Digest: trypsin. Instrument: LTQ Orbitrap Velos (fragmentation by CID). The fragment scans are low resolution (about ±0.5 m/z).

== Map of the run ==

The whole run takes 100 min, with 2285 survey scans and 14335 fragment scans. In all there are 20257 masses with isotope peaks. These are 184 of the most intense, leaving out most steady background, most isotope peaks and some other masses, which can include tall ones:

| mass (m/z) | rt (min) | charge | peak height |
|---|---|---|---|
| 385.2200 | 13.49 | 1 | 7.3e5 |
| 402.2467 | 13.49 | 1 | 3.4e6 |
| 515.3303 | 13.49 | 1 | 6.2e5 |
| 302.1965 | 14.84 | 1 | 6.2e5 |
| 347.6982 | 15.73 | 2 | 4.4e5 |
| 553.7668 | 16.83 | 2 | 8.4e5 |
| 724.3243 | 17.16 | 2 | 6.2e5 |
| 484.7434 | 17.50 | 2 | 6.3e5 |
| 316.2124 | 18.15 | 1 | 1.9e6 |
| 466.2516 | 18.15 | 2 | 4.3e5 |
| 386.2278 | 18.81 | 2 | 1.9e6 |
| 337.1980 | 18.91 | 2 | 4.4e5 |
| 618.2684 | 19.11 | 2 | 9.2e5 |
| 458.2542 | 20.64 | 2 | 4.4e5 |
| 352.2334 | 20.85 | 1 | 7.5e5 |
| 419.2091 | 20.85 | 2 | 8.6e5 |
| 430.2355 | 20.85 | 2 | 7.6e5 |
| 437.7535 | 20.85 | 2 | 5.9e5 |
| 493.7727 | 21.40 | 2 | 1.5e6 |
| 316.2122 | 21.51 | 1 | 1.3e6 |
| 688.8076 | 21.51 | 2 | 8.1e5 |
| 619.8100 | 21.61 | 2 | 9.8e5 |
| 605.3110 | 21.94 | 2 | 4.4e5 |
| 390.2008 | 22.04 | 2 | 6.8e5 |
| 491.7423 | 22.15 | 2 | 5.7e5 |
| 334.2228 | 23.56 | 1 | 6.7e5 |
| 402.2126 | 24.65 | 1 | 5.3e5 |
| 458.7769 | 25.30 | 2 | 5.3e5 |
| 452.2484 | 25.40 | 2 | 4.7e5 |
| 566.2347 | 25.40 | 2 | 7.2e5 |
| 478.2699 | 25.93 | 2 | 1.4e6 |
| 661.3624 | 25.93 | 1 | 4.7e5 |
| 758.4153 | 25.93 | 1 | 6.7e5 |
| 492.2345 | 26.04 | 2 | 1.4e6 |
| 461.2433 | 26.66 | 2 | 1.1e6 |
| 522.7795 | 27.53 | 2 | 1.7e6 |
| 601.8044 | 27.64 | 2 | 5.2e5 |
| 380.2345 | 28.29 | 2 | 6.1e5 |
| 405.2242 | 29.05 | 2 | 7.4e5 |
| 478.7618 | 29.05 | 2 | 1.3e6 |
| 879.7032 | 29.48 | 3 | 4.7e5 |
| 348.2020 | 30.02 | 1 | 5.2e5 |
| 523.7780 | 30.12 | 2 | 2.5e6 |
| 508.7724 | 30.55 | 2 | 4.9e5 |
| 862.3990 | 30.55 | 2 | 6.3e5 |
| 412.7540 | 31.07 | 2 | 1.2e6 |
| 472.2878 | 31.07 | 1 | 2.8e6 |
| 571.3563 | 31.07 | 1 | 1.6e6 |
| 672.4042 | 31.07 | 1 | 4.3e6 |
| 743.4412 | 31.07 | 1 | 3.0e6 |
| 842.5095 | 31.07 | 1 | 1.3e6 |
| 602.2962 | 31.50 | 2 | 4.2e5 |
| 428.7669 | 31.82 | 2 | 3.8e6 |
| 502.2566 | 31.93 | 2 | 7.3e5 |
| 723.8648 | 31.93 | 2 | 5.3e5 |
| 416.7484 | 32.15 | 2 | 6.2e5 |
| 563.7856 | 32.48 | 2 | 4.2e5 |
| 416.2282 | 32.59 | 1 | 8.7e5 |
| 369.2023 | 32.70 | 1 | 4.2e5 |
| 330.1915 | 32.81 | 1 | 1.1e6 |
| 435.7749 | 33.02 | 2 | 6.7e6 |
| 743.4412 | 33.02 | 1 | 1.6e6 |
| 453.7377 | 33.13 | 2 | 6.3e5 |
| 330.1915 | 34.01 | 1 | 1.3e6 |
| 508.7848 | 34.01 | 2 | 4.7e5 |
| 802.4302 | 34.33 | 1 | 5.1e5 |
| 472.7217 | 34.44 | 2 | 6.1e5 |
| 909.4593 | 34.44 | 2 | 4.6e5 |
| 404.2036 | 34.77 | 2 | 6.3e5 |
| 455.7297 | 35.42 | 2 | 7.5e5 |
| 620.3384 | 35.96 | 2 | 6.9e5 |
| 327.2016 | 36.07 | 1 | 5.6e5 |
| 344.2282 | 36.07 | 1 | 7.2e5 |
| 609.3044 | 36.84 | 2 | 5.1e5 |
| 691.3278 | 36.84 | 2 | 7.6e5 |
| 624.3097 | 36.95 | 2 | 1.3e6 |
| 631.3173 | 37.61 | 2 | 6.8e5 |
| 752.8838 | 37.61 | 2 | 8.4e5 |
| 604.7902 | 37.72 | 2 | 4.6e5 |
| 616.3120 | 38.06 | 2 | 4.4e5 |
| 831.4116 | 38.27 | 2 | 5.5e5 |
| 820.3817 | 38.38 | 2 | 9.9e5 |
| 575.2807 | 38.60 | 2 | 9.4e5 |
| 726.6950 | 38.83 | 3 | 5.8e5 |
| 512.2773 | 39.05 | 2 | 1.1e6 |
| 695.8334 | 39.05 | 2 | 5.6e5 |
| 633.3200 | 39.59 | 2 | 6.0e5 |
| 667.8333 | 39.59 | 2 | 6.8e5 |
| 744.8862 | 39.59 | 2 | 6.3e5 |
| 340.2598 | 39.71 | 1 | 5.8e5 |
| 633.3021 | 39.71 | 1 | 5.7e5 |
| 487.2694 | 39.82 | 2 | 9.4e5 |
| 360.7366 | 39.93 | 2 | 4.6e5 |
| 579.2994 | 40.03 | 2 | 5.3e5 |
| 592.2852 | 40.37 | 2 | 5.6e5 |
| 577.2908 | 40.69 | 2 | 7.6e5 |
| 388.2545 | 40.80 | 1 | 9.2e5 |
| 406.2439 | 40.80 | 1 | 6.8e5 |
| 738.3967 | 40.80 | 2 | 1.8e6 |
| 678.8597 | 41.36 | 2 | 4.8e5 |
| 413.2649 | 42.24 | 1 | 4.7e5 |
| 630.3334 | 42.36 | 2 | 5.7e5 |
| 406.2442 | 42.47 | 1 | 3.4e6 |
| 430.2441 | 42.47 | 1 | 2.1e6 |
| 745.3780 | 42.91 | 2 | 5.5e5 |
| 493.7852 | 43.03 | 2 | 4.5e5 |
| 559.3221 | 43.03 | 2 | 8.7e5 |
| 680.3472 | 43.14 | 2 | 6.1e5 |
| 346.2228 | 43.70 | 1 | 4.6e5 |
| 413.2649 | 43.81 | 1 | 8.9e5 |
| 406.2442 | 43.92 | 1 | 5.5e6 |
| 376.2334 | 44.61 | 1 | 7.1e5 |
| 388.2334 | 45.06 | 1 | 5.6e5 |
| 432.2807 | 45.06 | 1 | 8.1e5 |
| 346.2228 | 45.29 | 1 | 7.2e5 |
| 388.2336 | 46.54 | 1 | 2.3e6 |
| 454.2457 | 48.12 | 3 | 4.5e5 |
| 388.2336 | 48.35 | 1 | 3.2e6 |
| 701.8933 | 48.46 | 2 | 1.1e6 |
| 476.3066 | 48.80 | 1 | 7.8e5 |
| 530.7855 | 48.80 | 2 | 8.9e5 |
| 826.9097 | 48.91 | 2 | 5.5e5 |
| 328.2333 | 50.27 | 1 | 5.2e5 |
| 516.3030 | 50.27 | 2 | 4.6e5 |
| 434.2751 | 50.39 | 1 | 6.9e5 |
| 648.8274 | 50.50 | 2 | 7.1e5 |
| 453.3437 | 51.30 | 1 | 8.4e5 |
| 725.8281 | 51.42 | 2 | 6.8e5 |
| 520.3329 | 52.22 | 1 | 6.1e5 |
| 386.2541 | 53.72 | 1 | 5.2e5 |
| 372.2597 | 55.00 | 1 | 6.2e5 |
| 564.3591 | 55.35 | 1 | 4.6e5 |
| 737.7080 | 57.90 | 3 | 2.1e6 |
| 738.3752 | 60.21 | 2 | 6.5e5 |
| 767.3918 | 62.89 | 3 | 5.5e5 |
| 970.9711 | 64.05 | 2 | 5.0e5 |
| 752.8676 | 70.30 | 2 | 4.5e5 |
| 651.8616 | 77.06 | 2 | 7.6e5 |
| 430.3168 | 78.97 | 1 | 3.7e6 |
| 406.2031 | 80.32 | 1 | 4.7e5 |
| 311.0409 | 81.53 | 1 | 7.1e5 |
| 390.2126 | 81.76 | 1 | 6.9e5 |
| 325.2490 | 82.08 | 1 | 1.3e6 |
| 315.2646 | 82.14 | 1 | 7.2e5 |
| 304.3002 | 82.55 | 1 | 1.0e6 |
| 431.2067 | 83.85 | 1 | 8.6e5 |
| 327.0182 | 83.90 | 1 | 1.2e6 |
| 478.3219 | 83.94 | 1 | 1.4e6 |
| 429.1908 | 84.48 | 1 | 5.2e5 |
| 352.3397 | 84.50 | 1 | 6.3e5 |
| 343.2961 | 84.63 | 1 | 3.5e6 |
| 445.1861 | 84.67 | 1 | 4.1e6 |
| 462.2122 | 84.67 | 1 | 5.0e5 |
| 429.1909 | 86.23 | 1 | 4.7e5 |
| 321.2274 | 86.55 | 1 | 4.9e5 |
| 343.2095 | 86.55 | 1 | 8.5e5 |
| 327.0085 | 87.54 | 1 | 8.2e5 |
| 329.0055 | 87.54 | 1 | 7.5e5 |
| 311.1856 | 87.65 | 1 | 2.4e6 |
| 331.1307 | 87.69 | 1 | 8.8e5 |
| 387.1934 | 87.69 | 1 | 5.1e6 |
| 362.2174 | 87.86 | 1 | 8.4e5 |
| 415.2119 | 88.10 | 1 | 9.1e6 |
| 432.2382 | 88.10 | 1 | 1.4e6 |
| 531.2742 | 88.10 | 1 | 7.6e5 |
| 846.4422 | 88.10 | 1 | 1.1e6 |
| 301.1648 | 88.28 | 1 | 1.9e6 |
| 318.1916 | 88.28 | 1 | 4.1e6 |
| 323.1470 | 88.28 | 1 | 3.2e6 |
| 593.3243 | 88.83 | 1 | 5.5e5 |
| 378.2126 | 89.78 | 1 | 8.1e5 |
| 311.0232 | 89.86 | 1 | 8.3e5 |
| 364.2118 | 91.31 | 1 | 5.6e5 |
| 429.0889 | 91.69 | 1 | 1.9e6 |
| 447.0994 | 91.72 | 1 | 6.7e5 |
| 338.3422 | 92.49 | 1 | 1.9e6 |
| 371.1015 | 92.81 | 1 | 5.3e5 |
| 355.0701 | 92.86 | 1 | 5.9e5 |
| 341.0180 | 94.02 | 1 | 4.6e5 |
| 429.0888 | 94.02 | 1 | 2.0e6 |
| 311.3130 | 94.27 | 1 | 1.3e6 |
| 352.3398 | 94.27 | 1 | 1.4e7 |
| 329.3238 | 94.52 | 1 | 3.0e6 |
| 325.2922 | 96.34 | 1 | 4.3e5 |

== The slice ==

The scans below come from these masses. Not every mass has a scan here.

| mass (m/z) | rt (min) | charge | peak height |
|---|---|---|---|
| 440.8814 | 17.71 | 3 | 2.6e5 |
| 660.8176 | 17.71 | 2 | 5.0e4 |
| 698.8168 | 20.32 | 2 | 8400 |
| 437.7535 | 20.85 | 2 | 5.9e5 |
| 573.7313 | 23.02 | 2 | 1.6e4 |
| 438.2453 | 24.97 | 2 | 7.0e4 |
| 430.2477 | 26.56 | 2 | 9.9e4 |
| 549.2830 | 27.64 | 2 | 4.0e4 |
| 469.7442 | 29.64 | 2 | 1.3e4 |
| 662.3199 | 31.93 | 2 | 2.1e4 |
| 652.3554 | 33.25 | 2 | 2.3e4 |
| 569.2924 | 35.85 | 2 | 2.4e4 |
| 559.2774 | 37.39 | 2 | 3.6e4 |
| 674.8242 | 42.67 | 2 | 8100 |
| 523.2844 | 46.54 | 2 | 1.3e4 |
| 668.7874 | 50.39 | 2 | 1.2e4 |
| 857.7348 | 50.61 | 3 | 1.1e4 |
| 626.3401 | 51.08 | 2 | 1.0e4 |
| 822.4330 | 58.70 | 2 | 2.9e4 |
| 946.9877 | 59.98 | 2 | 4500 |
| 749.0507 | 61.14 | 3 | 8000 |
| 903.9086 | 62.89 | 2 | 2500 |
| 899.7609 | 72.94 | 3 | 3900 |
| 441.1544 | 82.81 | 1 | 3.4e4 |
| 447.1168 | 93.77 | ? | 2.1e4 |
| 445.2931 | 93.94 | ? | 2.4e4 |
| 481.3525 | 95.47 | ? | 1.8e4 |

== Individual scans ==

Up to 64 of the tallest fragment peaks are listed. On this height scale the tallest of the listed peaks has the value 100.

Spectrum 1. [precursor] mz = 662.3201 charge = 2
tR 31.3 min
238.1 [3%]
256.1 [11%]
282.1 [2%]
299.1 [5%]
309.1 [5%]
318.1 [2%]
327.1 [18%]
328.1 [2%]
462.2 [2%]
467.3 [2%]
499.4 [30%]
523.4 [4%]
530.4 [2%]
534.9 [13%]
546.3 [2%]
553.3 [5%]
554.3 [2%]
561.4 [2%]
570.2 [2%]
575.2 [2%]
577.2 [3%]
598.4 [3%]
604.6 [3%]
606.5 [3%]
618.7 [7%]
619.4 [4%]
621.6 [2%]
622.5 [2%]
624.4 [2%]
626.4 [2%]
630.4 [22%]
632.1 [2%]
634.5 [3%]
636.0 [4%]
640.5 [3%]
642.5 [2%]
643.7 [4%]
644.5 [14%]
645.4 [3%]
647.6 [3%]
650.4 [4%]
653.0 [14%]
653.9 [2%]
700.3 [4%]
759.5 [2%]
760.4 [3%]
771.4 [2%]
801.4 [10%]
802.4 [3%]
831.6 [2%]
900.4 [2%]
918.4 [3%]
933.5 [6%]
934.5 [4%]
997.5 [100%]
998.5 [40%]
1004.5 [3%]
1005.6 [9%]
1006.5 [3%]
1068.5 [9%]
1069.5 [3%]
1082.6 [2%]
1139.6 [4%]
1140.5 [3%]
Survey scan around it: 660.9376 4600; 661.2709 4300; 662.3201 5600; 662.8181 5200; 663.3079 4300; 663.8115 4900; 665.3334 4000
Annotated peaks: y9 = 997.5 | y9 iso1 = 998.5 | y9^2 = 499.4 | b4 = 327.1 | y10^2 = 534.9 | b3 = 256.1 | y7 = 801.4 | y10 = 1068.5 | y5 = 553.3 | a4 = 299.1 | y11 = 1139.6 | b6 = 523.4 | y6 = 700.3 | y10 iso1 = 1069.5 | b3-18 = 238.1 | y7 iso1 = 802.4 | y11 iso1 = 1140.5 | y8 = 900.4 | b7 = 624.4 | y5 iso1 = 554.3 | b8 = 771.4
Likeliest peptide: SPAAPVTM(ox)GFSSR, near certain

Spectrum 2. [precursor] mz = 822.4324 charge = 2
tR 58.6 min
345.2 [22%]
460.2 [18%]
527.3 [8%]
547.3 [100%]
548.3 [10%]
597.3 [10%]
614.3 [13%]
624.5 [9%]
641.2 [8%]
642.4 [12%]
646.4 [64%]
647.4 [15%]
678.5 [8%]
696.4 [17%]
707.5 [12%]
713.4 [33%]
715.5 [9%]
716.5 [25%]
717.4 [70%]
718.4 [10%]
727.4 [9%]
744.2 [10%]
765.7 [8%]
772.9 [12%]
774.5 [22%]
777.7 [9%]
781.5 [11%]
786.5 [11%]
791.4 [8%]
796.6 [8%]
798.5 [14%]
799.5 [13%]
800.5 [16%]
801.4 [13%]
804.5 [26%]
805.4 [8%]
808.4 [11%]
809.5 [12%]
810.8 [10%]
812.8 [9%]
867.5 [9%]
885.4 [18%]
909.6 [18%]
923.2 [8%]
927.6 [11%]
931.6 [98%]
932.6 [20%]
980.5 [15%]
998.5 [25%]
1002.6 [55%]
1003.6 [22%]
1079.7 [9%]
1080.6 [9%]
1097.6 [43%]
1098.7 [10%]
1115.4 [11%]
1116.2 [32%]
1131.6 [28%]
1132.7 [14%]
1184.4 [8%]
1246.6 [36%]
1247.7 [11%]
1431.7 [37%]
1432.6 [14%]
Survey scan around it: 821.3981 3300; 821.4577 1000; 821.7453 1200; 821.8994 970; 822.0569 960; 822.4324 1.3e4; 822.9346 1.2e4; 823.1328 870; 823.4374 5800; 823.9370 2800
Annotated peaks: y5 = 547.3 | y9 = 931.6 | y7 = 717.4 | y6 = 646.4 | y10 = 1002.6 | b11 = 1097.6 | y14 = 1431.7 | y12 = 1246.6 | b7 = 713.4 | y11 = 1131.6 | y14^2 = 716.5 | b10 = 998.5 | y10 iso1 = 1003.6 | y3 = 345.2 | y9 iso1 = 932.6 | y4 = 460.2 | b7-17 = 696.4 | y6 iso1 = 647.4 | b10-18 = 980.5 | y11 iso1 = 1132.7 | a8 = 798.5 | y14 iso1 = 1432.6 | a6 = 614.3 | b6 = 642.4 | y15^2 = 772.9 | y12 iso1 = 1247.7 | b8-18 = 808.4 | y7 iso1 = 718.4 | b11 iso1 = 1098.7 | y5 iso1 = 548.3 | b11-17 = 1080.6 | b11-18 = 1079.7
Likeliest peptide: VIGQDEAITAVSDAVR, near certain

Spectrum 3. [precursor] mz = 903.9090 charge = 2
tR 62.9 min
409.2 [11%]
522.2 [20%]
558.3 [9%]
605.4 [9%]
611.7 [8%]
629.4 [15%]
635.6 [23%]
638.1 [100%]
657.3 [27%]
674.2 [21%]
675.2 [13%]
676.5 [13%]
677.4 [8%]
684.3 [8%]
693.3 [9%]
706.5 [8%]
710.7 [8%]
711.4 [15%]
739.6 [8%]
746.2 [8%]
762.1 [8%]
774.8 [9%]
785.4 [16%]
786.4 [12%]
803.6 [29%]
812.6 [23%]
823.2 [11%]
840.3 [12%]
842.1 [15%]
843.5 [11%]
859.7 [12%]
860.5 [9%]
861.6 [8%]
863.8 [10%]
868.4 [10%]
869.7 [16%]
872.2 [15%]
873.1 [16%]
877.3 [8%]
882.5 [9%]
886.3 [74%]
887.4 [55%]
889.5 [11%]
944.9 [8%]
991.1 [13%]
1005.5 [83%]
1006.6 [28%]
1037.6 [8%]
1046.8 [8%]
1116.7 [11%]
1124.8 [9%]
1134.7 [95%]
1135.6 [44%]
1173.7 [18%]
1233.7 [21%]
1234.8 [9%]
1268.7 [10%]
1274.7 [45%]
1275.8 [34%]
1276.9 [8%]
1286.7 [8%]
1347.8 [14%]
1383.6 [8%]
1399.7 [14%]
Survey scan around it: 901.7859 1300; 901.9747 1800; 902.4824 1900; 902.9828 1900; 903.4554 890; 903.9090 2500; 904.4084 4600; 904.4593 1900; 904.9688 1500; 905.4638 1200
Annotated peaks: none
Likeliest peptide: no reliable match

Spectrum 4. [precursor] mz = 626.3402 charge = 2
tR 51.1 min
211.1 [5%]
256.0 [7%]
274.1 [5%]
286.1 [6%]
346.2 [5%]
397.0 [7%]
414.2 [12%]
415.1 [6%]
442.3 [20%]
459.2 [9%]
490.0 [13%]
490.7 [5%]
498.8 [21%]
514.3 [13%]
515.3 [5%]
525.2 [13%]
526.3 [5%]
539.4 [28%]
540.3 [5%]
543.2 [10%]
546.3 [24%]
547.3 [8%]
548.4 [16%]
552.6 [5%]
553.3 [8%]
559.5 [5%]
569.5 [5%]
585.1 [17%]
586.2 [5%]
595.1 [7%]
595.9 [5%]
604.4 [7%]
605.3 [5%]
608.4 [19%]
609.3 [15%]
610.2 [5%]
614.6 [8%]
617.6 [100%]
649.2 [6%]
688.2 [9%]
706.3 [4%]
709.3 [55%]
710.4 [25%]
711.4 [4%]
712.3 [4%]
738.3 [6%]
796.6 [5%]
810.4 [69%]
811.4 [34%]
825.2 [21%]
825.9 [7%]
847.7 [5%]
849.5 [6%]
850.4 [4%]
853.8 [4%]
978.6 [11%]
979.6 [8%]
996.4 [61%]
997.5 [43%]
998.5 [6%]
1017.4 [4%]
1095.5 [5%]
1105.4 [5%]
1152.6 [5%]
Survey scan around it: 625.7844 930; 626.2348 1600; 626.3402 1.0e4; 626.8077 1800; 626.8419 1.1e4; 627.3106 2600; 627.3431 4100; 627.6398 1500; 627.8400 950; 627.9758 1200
Annotated peaks: precursor-18^2 = 617.6 | y7 = 810.4 | y8 = 996.4 | y6 = 709.3 | y8 iso1 = 997.5 | y7 iso1 = 811.4 | y9-18^2 = 539.4 | y6 iso1 = 710.4 | y5 = 546.3 | y8^2 = 498.8 | b4 = 442.3 | y9^2 = 548.4 | b5-18 = 525.2 | a4 = 414.2 | b5 = 543.2 | b6-18 = 688.2 | y4 = 459.2 | y5 iso1 = 547.3 | b3 = 256.0 | y3 = 346.2 | y9 = 1095.5 | y10 = 1152.6 | b5-18 iso1 = 526.3 | b10 = 1105.4 | b6 = 706.3 | b9-17 = 1017.4
Likeliest peptide: VGVWTYSLQAK, near certain

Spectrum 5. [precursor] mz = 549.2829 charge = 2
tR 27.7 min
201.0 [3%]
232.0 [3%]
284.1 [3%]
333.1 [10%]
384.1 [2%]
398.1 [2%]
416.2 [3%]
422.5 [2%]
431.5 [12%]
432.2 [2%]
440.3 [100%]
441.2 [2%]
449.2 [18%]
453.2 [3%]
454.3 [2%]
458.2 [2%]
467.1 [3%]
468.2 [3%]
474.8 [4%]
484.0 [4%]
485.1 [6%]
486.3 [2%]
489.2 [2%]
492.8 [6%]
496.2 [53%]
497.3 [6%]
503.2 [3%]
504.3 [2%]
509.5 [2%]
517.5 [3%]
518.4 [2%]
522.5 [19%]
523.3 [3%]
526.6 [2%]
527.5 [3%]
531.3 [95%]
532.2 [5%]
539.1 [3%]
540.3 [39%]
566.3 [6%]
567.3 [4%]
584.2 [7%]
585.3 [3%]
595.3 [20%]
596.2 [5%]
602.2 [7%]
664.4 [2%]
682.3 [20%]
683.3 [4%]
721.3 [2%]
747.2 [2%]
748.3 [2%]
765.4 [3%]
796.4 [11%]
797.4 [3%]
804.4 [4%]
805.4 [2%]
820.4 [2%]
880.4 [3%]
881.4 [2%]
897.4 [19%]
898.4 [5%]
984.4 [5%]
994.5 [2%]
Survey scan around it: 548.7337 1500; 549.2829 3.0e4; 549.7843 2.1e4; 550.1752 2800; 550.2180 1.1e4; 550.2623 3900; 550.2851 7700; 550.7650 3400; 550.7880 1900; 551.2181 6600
Annotated peaks: y8-18^2 = 440.3 | y4 = 496.2 | precursor-18^2 = 540.3 | y6 = 682.3 | y5 = 595.3 | y8 = 897.4 | y8^2 = 449.2 | y7 = 796.4 | y3 = 333.1 | b6-18 = 584.2 | b6 = 602.2 | y4 iso1 = 497.3 | b5-18 = 485.1 | y9^2 = 492.8 | y9 = 984.4 | y8 iso1 = 898.4 | y5 iso1 = 596.2 | y6 iso1 = 683.3 | b5 = 503.2 | b2 = 201.0 | b3-18 = 284.1 | b4 = 416.2 | y2 = 232.0 | y8-17 = 880.4 | y7 iso1 = 797.4 | b7 = 765.4 | y6-18 = 664.4 | b5-18 iso1 = 486.3 | y8-17 iso1 = 881.4
Likeliest peptide: LSTNSVYTGR, near certain

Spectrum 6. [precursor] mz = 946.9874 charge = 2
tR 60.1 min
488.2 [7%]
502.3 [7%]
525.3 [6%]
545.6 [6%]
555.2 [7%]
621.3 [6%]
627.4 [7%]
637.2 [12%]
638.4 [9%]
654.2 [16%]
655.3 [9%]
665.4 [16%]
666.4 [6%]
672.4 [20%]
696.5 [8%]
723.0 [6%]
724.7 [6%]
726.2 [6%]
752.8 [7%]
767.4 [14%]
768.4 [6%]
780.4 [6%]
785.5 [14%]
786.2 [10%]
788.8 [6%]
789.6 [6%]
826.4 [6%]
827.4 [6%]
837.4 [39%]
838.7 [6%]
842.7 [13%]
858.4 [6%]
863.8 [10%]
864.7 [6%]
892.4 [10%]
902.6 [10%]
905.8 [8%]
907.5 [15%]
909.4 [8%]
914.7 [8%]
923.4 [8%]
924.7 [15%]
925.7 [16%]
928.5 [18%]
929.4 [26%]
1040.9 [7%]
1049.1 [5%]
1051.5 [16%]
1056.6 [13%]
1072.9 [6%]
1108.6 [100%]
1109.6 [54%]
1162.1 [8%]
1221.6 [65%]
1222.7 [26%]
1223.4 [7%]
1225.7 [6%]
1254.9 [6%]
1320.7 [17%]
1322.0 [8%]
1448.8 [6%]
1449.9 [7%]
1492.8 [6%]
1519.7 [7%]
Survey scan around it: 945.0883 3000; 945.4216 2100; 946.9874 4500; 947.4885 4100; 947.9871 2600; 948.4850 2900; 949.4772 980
Annotated peaks: y10 = 1108.6 | y11 = 1221.6 | y10 iso1 = 1109.6 | y7 = 837.4 | y11 iso1 = 1222.7 | b8 = 672.4 | y12 = 1320.7 | b8-18 = 654.2 | y5 = 665.4 | y9 = 1051.5 | b9-18 = 767.4 | b9 = 785.5 | b12 = 1056.6 | b11-18 = 923.4 | b7-18 = 555.2 | y4 = 502.3 | y6 = 780.4 | y13 = 1448.8 | b16 = 1492.8 | y5 iso1 = 666.4
Likeliest peptide: SAGASAQVLGVDGDYTLIR, near certain

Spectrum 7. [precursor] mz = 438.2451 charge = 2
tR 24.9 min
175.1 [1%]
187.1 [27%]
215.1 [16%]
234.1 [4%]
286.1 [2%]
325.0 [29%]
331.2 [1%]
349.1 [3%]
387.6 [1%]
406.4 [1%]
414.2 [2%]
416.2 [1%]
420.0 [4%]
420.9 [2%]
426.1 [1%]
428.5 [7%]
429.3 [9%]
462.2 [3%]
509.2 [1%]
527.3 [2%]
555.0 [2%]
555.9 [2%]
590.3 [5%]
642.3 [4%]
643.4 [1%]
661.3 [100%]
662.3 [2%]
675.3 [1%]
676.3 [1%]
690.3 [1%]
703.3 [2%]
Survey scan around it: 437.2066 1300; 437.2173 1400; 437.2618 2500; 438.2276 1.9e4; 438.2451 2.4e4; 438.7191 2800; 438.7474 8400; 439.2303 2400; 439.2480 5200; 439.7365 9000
Annotated peaks: y6 = 661.3 | a2 = 187.1 | b2 = 215.1 | precursor-18^2 = 429.3 | y5 = 590.3 | b6 = 642.3 | y2 = 234.1 | y3 = 349.1 | y4 = 462.2 | y6 iso1 = 662.3
Likeliest peptide: TIAQLN(deam)SK, near certain

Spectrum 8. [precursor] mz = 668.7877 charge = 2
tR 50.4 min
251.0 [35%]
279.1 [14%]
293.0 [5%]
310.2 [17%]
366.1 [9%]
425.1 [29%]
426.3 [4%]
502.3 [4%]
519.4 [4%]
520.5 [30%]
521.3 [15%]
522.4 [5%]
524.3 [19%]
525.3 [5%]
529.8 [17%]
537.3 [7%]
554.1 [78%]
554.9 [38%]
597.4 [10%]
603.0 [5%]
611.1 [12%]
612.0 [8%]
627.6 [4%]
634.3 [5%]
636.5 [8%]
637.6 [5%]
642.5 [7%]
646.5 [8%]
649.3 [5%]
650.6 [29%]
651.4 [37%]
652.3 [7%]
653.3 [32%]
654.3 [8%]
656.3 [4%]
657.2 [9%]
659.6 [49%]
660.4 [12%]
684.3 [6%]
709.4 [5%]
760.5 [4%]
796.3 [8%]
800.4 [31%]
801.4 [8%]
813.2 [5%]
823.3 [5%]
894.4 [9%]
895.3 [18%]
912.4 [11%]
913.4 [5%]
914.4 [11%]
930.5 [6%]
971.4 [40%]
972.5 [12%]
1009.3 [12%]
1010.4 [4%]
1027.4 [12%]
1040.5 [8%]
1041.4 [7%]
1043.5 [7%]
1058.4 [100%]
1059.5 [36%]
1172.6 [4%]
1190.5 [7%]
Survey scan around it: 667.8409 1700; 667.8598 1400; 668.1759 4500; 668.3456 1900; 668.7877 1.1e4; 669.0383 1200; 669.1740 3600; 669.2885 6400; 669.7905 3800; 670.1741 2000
Annotated peaks: y9 = 1058.4 | precursor-18^2 = 659.6 | y8 = 971.4 | y9 iso1 = 1059.5 | a2 = 251.0 | y5 = 653.3 | y6 = 800.4 | y3 = 425.1 | y4 = 524.3 | b8-17 = 895.3 | y2 = 310.2 | y9^2 = 529.8 | b2 = 279.1 | b9 = 1027.4 | y8 iso1 = 972.5 | b9-18 = 1009.3 | b8 = 912.4 | y7 = 914.4 | b8-18 = 894.4 | b3 = 366.1 | y6 iso1 = 801.4 | y9-18 = 1040.5 | b7-17 = 796.3 | y5 iso1 = 654.3 | b5 = 537.3 | b10 = 1190.5 | b6 = 684.3 | y4 iso1 = 525.3 | b7 = 813.2 | b8 iso1 = 913.4 | a6 = 656.3 | y3 iso1 = 426.3 | b10-18 = 1172.6
Likeliest peptide: DYSGNFEVDYK, near certain

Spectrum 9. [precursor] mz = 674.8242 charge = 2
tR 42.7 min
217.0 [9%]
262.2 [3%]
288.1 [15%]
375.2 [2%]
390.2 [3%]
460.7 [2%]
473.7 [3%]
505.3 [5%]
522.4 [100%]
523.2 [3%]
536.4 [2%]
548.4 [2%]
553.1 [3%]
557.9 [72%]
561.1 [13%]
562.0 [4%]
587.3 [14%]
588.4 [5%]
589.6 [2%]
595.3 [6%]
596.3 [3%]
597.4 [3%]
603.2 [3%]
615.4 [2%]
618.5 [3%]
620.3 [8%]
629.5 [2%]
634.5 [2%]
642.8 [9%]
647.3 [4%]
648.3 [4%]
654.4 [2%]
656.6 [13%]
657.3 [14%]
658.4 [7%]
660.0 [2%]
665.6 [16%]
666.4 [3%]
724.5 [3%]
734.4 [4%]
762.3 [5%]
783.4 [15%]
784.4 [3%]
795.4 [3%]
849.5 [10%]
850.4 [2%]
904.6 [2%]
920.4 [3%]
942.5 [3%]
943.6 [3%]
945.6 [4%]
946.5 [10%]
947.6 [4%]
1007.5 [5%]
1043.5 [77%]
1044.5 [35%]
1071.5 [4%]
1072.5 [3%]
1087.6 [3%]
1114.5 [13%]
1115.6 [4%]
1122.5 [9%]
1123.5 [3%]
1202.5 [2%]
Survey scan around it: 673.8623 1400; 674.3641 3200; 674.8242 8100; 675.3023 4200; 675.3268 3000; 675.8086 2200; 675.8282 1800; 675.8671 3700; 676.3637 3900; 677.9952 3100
Annotated peaks: precursor-18^2 = 665.6 | y5 = 587.3 | y7 = 849.5 | y10 = 1122.5 | y9 = 1007.5 | b7 = 762.3 | y5 iso1 = 588.4 | y10 iso1 = 1123.5 | b10 = 1087.6 | y2 = 262.2 | y8 = 920.4 | y7 iso1 = 850.4 | y8^2 = 460.7 | b6 = 615.4
Likeliest peptide: ILDSADM(ox)PLDSR, very likely

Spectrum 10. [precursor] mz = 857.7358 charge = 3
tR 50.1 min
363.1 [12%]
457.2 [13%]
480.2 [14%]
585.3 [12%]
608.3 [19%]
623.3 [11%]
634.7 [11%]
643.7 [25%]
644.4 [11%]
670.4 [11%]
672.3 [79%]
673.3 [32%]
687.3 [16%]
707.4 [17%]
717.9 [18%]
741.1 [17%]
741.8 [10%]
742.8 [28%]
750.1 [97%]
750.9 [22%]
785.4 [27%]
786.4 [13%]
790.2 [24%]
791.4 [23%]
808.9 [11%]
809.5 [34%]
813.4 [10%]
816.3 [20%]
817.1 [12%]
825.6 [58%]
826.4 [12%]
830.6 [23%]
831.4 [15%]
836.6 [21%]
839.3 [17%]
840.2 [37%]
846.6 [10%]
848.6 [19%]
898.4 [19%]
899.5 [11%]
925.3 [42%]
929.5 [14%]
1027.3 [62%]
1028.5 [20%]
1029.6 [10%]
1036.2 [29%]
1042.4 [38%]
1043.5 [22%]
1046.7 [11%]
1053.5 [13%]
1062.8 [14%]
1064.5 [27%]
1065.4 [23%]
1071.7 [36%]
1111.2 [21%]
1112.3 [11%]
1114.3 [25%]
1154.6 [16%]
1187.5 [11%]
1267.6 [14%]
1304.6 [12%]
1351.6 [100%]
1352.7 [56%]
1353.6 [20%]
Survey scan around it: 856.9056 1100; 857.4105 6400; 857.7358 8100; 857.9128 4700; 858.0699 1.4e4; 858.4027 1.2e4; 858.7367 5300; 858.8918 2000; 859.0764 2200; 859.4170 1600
Annotated peaks: none
Likeliest peptide: not identified

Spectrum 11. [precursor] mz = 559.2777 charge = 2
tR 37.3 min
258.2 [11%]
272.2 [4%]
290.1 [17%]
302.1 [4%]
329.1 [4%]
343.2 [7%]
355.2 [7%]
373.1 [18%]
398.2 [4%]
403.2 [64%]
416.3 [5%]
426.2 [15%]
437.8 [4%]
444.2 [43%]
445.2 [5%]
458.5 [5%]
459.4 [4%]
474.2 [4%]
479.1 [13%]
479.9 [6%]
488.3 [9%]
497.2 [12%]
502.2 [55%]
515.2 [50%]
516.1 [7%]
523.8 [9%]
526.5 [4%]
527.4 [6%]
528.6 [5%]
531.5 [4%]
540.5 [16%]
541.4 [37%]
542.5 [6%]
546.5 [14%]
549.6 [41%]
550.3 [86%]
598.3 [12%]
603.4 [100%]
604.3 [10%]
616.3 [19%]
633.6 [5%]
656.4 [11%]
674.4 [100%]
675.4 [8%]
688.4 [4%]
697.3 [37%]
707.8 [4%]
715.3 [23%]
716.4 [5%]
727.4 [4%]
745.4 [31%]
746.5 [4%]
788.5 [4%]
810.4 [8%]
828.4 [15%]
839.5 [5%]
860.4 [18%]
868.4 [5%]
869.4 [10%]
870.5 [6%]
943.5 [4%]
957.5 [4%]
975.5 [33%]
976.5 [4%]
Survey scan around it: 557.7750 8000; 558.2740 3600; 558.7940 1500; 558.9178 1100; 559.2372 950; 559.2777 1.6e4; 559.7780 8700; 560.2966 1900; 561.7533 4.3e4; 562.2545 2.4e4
Annotated peaks: y5 = 603.4 | y6 = 674.4 | precursor-18^2 = 550.3 | y3 = 403.2 | y4 = 502.2 | b6 = 515.2 | b5 = 444.2 | b8-18 = 697.3 | y9 = 975.5 | y7 = 745.4 | b8 = 715.3 | b7 = 616.3 | b4 = 373.1 | y8 = 860.4 | y2 = 290.1 | b5-18 = 426.2 | b9 = 828.4 | b7-18 = 598.3 | b6-18 = 497.2 | y6-18 = 656.4 | b3 = 258.2 | y5 iso1 = 604.3 | y9^2 = 488.3 | y10^2 = 523.8 | y6 iso1 = 675.4 | b9-18 = 810.4 | b4-18 = 355.2 | b6 iso1 = 516.1 | b5 iso1 = 445.2 | b8 iso1 = 716.4 | y7 iso1 = 746.5 | y9 iso1 = 976.5 | y7-18 = 727.4 | y9-18 = 957.5 | b10 = 943.5 | y2-18 = 272.2
Likeliest peptide: AADDAATVLDR, near certain

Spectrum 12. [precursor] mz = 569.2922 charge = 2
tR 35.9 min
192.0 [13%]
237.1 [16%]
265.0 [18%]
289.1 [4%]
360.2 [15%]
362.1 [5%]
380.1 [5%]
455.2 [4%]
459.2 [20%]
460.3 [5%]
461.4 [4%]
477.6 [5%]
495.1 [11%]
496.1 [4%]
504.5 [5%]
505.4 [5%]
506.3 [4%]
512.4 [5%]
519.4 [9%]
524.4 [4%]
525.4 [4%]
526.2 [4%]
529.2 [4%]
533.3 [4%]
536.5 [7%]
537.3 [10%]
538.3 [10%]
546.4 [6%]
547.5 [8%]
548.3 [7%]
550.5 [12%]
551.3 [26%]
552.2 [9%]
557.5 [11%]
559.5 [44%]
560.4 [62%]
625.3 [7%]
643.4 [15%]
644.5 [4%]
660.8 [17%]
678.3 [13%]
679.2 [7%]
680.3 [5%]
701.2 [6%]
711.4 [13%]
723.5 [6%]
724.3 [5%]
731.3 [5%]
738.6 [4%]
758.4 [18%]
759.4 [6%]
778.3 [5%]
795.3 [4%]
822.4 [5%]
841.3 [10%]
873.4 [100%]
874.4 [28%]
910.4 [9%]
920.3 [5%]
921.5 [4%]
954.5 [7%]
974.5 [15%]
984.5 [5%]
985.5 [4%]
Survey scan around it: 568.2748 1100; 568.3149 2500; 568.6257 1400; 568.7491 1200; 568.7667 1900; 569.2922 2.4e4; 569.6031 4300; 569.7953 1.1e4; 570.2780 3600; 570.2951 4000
Annotated peaks: y9 = 873.4 | precursor-18^2 = 560.4 | y9 iso1 = 874.4 | y5 = 459.2 | y8 = 758.4 | b2 = 265.0 | a2 = 237.1 | y10 = 974.5 | y7 = 643.4 | y4 = 360.2 | b4 = 495.1 | b6 = 679.2 | y8 iso1 = 759.4 | b7 = 778.3 | b3-18 = 362.1 | b9 = 920.3 | y5 iso1 = 460.3 | b3 = 380.1 | y3 = 289.1 | b4 iso1 = 496.1 | y7 iso1 = 644.5
Likeliest peptide: YTDDAIVAAAK, near certain

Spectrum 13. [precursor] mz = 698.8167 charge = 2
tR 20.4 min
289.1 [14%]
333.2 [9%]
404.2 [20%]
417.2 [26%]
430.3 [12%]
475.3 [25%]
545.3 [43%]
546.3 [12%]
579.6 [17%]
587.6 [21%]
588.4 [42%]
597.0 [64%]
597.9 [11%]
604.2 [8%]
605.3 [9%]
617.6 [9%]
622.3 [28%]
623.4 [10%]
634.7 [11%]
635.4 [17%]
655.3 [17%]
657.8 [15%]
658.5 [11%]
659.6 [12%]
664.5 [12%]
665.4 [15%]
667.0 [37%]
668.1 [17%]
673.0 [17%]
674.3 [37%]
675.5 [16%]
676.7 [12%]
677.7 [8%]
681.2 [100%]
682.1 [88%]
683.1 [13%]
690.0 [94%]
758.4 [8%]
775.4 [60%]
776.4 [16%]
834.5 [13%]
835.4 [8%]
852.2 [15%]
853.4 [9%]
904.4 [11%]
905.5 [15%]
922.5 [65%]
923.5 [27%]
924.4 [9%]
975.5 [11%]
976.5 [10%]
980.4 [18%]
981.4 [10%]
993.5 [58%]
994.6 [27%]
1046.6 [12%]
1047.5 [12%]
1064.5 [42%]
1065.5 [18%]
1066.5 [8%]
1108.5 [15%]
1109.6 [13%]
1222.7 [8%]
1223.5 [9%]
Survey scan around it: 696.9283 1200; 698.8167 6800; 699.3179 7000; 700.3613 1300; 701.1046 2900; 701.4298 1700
Annotated peaks: precursor-18^2 = 690.0 | y7 = 922.5 | y10^2 = 597.0 | y6 = 775.4 | y8 = 993.5 | y4 = 545.3 | y9 = 1064.5 | y5 = 674.3 | b6 = 622.3 | y7 iso1 = 923.5 | y8 iso1 = 994.6 | y3 = 417.2 | b5 = 475.3 | b4 = 404.2 | b9 = 980.4 | y9 iso1 = 1065.5 | y6 iso1 = 776.4 | y5 iso1 = 675.5 | b10 = 1108.5 | b8 = 852.2 | y2 = 289.1 | b10 iso1 = 1109.6 | y4 iso1 = 546.3 | y7-18 = 904.4 | b6 iso1 = 623.4 | b9 iso1 = 981.4 | b3 = 333.2 | b6-17 = 605.3 | b6-18 = 604.2 | b11 = 1222.7
Likeliest peptide: GFQAAM(ox)TEQQNR, near certain

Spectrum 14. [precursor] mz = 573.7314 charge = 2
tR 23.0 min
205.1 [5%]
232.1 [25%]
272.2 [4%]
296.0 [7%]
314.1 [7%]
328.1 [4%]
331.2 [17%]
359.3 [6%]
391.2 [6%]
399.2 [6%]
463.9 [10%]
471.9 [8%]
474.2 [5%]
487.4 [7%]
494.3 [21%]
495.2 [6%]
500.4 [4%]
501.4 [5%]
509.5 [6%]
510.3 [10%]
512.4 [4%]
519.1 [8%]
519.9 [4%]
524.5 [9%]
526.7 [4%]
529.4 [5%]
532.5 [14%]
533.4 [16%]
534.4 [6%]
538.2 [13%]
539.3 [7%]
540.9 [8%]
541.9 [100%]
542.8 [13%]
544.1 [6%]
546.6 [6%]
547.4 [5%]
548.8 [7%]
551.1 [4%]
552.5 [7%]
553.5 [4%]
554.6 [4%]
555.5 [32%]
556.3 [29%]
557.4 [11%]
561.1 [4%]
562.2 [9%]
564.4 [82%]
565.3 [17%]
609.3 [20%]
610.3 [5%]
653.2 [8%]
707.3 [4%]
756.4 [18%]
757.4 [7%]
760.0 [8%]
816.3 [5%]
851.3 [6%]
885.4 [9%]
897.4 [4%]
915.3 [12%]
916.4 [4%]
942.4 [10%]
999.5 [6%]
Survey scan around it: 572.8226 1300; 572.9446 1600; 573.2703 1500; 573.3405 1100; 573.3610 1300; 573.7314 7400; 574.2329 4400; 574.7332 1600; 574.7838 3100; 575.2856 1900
Annotated peaks: precursor-18^2 = 564.4 | y2 = 232.1 | y4 = 494.3 | y5 = 609.3 | y6 = 756.4 | y3 = 331.2 | b5 = 538.2 | b8 = 915.3 | y8 = 942.4 | y7 = 885.4 | y8^2 = 471.9 | b6 = 653.2 | y3-17 = 314.1 | y6 iso1 = 757.4 | y4 iso1 = 495.2 | y9 = 999.5 | b4 = 391.2 | b7 = 816.3 | y5 iso1 = 610.3 | b2 = 205.1 | b8-18 = 897.4 | b8 iso1 = 916.4
Likeliest peptide: M(ox)GGEM(ox)DYVGR, near certain

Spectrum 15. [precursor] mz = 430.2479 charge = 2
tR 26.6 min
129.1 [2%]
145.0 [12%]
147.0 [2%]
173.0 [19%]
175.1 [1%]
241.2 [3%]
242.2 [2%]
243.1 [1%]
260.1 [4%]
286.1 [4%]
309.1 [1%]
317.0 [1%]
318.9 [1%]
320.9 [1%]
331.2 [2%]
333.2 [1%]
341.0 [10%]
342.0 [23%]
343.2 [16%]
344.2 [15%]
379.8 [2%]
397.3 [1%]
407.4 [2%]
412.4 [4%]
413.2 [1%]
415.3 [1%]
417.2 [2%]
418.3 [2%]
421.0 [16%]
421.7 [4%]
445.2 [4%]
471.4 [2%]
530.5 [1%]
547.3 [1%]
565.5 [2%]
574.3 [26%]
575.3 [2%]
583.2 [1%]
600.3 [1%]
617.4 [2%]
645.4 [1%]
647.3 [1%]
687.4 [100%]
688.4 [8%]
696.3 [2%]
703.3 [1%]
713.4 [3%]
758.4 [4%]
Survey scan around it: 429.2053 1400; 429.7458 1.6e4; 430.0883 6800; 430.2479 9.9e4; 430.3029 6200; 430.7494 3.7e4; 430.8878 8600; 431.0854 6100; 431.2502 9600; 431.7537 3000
Annotated peaks: y6 = 687.4 | y5 = 574.3 | b2 = 173.0 | precursor-18^2 = 421.0 | a2 = 145.0 | y6 iso1 = 688.4 | b3 = 286.1 | y4 = 445.2 | y2 = 260.1 | y7 = 758.4 | b7 = 713.4 | y1 = 147.0 | b7-17 = 696.3 | y5 iso1 = 575.3
Likeliest peptide: TAIENALK, near certain

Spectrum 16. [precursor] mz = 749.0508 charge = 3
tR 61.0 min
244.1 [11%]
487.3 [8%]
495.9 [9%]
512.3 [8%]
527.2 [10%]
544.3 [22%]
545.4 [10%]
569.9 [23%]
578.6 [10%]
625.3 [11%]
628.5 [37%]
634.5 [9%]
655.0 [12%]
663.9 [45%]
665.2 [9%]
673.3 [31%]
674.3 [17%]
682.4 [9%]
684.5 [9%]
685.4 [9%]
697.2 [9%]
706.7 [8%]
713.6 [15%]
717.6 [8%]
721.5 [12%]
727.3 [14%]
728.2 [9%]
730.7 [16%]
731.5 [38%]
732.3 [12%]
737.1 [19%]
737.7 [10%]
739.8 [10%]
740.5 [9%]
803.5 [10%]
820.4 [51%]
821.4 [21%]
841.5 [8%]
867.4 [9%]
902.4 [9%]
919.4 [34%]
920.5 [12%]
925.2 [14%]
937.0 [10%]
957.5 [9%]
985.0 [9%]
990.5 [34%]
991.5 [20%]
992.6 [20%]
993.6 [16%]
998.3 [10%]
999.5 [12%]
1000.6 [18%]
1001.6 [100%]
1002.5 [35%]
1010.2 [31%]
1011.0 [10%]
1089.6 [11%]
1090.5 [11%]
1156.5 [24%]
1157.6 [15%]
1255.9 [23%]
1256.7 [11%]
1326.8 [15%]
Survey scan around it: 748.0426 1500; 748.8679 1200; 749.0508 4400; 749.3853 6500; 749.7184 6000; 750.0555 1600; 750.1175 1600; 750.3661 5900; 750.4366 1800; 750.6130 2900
Annotated peaks: b20^2 = 1001.6 | y7 = 820.4 | b14^2 = 663.9 | b13^2 = 628.5 | y9 = 990.5 | y8 = 919.4 | y6 = 673.3 | y20^2 = 1010.2 | b12 = 1156.5 | b12-18^2 = 569.9 | y5 = 544.3 | y7 iso1 = 821.4 | y9 iso1 = 991.5 | y6 iso1 = 674.3 | b15^2 = 713.6 | b12 iso1 = 1157.6 | b14 = 1326.8 | y18^2 = 925.2 | y8 iso1 = 920.5 | b14-18^2 = 655.0 | y10 = 1089.6 | y2 = 244.1 | b19^2 = 937.0 | y5 iso1 = 545.4 | y9^2 = 495.9 | y8-17 = 902.4 | b7 = 682.4 | y17^2 = 867.4 | y4 = 487.3 | b5 = 512.3
Likeliest peptide: IIGIDLGTTNSAVAVM(ox)EGNEPK, near certain

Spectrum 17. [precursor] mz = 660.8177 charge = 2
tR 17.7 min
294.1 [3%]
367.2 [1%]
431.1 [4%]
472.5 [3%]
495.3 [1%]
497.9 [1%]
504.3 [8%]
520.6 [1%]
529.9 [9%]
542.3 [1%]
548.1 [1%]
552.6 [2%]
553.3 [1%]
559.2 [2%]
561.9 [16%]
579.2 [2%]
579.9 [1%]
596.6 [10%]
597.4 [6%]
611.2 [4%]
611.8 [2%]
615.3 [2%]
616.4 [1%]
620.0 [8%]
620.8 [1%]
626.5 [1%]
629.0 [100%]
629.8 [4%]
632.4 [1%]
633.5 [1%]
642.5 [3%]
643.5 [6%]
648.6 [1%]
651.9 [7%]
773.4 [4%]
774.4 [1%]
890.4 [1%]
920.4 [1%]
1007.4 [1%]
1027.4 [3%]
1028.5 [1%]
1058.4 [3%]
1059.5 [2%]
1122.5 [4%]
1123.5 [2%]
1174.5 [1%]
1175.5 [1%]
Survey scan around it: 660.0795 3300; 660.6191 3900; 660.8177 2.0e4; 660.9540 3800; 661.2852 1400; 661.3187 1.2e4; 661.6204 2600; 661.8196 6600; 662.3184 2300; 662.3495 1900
Annotated peaks: y9^2 = 561.9 | y8^2 = 504.3 | precursor-18^2 = 651.9 | y3 = 431.1 | y9 = 1122.5 | y10^2 = 611.2 | y6 = 773.4 | y2 = 294.1 | b9 = 1027.4 | y4 = 559.2 | y9 iso1 = 1123.5 | b8 = 890.4 | b9 iso1 = 1028.5 | b10 = 1174.5 | y6 iso1 = 774.4 | b10 iso1 = 1175.5
Likeliest peptide: VVDSM(ox)LTQHM(ox)K, near certain

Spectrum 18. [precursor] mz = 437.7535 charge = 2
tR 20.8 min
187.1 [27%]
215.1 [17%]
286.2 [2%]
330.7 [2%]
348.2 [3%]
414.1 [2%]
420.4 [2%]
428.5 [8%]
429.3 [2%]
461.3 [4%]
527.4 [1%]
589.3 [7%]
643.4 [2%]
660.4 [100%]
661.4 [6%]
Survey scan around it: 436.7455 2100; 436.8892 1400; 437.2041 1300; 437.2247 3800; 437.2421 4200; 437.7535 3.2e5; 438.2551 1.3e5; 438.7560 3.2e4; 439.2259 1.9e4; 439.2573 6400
Annotated peaks: y6 = 660.4 | a2 = 187.1 | b2 = 215.1 | precursor-18^2 = 428.5 | y5 = 589.3 | y6 iso1 = 661.4 | y4 = 461.3 | y3 = 348.2 | b3 = 286.2 | y6-17 = 643.4 | b4 = 414.1 | b5 = 527.4
Likeliest peptide: TIAQLNSK, near certain

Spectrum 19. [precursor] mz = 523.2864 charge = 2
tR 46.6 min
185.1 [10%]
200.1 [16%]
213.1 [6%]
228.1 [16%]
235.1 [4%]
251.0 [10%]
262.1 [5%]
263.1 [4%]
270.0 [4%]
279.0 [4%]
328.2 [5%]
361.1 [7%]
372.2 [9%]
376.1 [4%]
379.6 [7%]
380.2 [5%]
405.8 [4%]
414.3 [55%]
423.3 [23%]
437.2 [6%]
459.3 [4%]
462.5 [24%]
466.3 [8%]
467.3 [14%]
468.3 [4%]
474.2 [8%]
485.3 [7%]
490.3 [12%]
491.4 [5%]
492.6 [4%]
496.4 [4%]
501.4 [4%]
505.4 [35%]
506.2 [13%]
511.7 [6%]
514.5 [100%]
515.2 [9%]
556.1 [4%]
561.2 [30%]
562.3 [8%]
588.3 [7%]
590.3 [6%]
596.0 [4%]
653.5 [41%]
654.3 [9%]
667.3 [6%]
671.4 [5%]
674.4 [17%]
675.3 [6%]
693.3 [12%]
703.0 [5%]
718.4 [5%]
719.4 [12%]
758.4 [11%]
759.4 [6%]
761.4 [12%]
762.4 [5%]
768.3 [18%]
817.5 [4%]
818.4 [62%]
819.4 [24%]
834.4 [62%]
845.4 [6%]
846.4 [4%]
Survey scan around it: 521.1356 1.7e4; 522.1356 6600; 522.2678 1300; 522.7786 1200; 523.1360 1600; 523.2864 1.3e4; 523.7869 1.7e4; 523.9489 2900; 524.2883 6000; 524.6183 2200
Annotated peaks: precursor-18^2 = 514.5 | y8 = 818.4 | y5 = 561.2 | y8 iso1 = 819.4 | y6 = 674.4 | a2 = 200.1 | b2 = 228.1 | b5-18 = 467.3 | y7 = 761.4 | y4 = 490.3 | precursor-17^2 = 515.2 | b4 = 372.2 | y5 iso1 = 562.3 | y9^2 = 466.3 | b5 = 485.3 | y6 iso1 = 675.3 | b7 = 671.4 | y7 iso1 = 762.4 | y4 iso1 = 491.4 | y2 = 262.1
Likeliest peptide: NLGSIADLSR, near certain

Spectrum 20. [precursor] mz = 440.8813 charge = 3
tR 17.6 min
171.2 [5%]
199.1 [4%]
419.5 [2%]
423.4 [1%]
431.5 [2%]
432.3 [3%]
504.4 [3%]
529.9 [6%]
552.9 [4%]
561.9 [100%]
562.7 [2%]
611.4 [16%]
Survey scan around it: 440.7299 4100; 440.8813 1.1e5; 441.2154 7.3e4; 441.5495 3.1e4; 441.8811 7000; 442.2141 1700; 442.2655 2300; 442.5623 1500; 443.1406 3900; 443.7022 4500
Same neutral mass as scan 17, at another charge and at about the same time. Recurring here: that scan's y8^2, y9^2 and y10^2.
Annotated peaks: y9^2 = 561.9 | y10^2 = 611.4 | a2 = 171.2 | y9-18^2 = 552.9 | b2 = 199.1 | y8^2 = 504.4
Likeliest peptide: VVDSM(ox)LTQHM(ox)K, very likely

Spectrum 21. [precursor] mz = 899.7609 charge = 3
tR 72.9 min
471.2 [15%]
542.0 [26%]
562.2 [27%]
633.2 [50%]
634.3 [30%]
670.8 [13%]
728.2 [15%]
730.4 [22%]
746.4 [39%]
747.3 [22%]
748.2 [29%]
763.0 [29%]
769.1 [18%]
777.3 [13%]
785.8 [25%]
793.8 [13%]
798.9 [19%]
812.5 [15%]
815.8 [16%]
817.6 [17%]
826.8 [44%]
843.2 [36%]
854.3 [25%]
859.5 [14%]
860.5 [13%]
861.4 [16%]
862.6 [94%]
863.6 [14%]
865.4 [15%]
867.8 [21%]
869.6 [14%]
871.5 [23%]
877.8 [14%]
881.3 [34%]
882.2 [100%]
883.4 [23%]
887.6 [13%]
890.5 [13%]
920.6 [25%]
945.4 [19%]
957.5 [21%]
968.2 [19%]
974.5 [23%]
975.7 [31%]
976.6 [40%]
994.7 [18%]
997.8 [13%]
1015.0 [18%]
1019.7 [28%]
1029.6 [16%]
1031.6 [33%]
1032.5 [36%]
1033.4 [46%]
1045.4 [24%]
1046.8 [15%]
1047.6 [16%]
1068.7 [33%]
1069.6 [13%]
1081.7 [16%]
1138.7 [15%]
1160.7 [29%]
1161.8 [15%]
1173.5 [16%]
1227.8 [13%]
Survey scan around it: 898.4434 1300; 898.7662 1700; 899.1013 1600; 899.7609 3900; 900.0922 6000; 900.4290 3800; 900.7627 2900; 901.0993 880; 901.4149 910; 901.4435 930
Annotated peaks: y16^2 = 862.6 | y6 = 633.2 | b18^2 = 1033.4 | y15^2 = 826.8 | b17^2 = 976.6 | y7 = 746.4 | y19^2 = 1032.5 | b19^2 = 1068.7 | y10 = 1031.6 | y14^2 = 763.0 | y11 = 1160.7 | y5 = 562.2 | b8 = 974.5 | b8-17 = 957.5 | b10 = 1173.5 | b7 = 861.4 | y11 iso1 = 1161.8 | y8 = 859.5
Likeliest peptide: DINYQLNIAQSNYEN(deam)GLIAGDENK, very likely

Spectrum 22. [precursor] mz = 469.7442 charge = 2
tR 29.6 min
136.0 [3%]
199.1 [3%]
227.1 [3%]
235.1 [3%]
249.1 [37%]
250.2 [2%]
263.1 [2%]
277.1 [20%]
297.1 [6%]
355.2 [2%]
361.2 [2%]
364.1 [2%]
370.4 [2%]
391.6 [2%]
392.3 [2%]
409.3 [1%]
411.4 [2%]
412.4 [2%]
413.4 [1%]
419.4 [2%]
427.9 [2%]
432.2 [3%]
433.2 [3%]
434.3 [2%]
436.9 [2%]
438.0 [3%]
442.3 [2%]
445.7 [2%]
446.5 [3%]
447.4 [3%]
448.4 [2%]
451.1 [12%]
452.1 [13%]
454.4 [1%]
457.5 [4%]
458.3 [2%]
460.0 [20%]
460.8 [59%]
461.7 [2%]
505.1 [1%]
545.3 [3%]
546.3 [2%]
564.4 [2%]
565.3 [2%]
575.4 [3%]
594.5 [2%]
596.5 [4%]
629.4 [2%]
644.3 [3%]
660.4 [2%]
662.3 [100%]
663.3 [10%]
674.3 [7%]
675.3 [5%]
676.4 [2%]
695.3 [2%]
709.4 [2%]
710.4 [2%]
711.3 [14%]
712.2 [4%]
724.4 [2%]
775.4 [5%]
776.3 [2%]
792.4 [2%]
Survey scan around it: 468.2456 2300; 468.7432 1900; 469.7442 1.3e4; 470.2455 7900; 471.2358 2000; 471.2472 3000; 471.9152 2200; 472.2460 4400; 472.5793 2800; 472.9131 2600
Annotated peaks: none
Likeliest peptide: no confident match

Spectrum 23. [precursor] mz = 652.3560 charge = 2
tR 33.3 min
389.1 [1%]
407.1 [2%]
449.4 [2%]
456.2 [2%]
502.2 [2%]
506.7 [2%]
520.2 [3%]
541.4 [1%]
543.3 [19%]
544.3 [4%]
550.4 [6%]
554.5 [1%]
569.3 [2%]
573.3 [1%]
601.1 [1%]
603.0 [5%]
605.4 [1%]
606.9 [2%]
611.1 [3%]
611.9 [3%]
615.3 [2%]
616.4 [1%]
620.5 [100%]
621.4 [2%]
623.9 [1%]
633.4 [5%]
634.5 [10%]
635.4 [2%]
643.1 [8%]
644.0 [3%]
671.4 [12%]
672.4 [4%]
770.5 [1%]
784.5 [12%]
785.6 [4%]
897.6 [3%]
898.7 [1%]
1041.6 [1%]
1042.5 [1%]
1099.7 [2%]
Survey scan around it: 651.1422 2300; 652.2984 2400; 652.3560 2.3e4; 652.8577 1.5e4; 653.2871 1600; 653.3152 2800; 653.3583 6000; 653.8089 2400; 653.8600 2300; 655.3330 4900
Annotated peaks: y5 = 543.3 | y6 = 671.4 | y7 = 784.5 | precursor-18^2 = 643.1 | y10^2 = 550.4 | b6 = 633.4 | y5 iso1 = 544.3 | y7 iso1 = 785.6 | y6 iso1 = 672.4 | b5 = 520.2 | y8 = 897.6 | b4 = 407.1 | b10 = 1042.5 | y8 iso1 = 898.7
Likeliest peptide: GM(ox)SDIIKPALSR, near certain

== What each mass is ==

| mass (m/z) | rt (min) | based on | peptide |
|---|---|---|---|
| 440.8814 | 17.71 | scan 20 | VVDSM(ox)LTQHM(ox)K |
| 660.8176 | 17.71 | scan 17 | VVDSM(ox)LTQHM(ox)K |
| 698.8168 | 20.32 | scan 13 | GFQAAM(ox)TEQQNR |
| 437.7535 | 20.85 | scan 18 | TIAQLNSK |
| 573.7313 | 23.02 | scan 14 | M(ox)GGEM(ox)DYVGR |
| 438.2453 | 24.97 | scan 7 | TIAQLN(deam)SK |
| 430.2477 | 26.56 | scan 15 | TAIENALK |
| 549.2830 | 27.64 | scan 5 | LSTNSVYTGR |
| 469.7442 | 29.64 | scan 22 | no label |
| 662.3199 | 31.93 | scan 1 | SPAAPVTM(ox)GFSSR |
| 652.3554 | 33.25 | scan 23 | GM(ox)SDIIKPALSR |
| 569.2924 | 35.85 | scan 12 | YTDDAIVAAAK |
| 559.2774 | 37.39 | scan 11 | AADDAATVLDR |
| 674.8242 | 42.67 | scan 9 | ILDSADM(ox)PLDSR |
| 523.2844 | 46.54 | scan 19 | NLGSIADLSR |
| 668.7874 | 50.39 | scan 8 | DYSGNFEVDYK |
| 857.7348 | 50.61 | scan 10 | no label |
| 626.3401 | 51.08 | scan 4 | VGVWTYSLQAK |
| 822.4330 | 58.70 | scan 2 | VIGQDEAITAVSDAVR |
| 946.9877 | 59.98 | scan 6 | SAGASAQVLGVDGDYTLIR |
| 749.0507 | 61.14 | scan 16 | IIGIDLGTTNSAVAVM(ox)EGNEPK |
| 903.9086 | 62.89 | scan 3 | no label |
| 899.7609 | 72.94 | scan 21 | DINYQLNIAQSNYEN(deam)GLIAGDENK |
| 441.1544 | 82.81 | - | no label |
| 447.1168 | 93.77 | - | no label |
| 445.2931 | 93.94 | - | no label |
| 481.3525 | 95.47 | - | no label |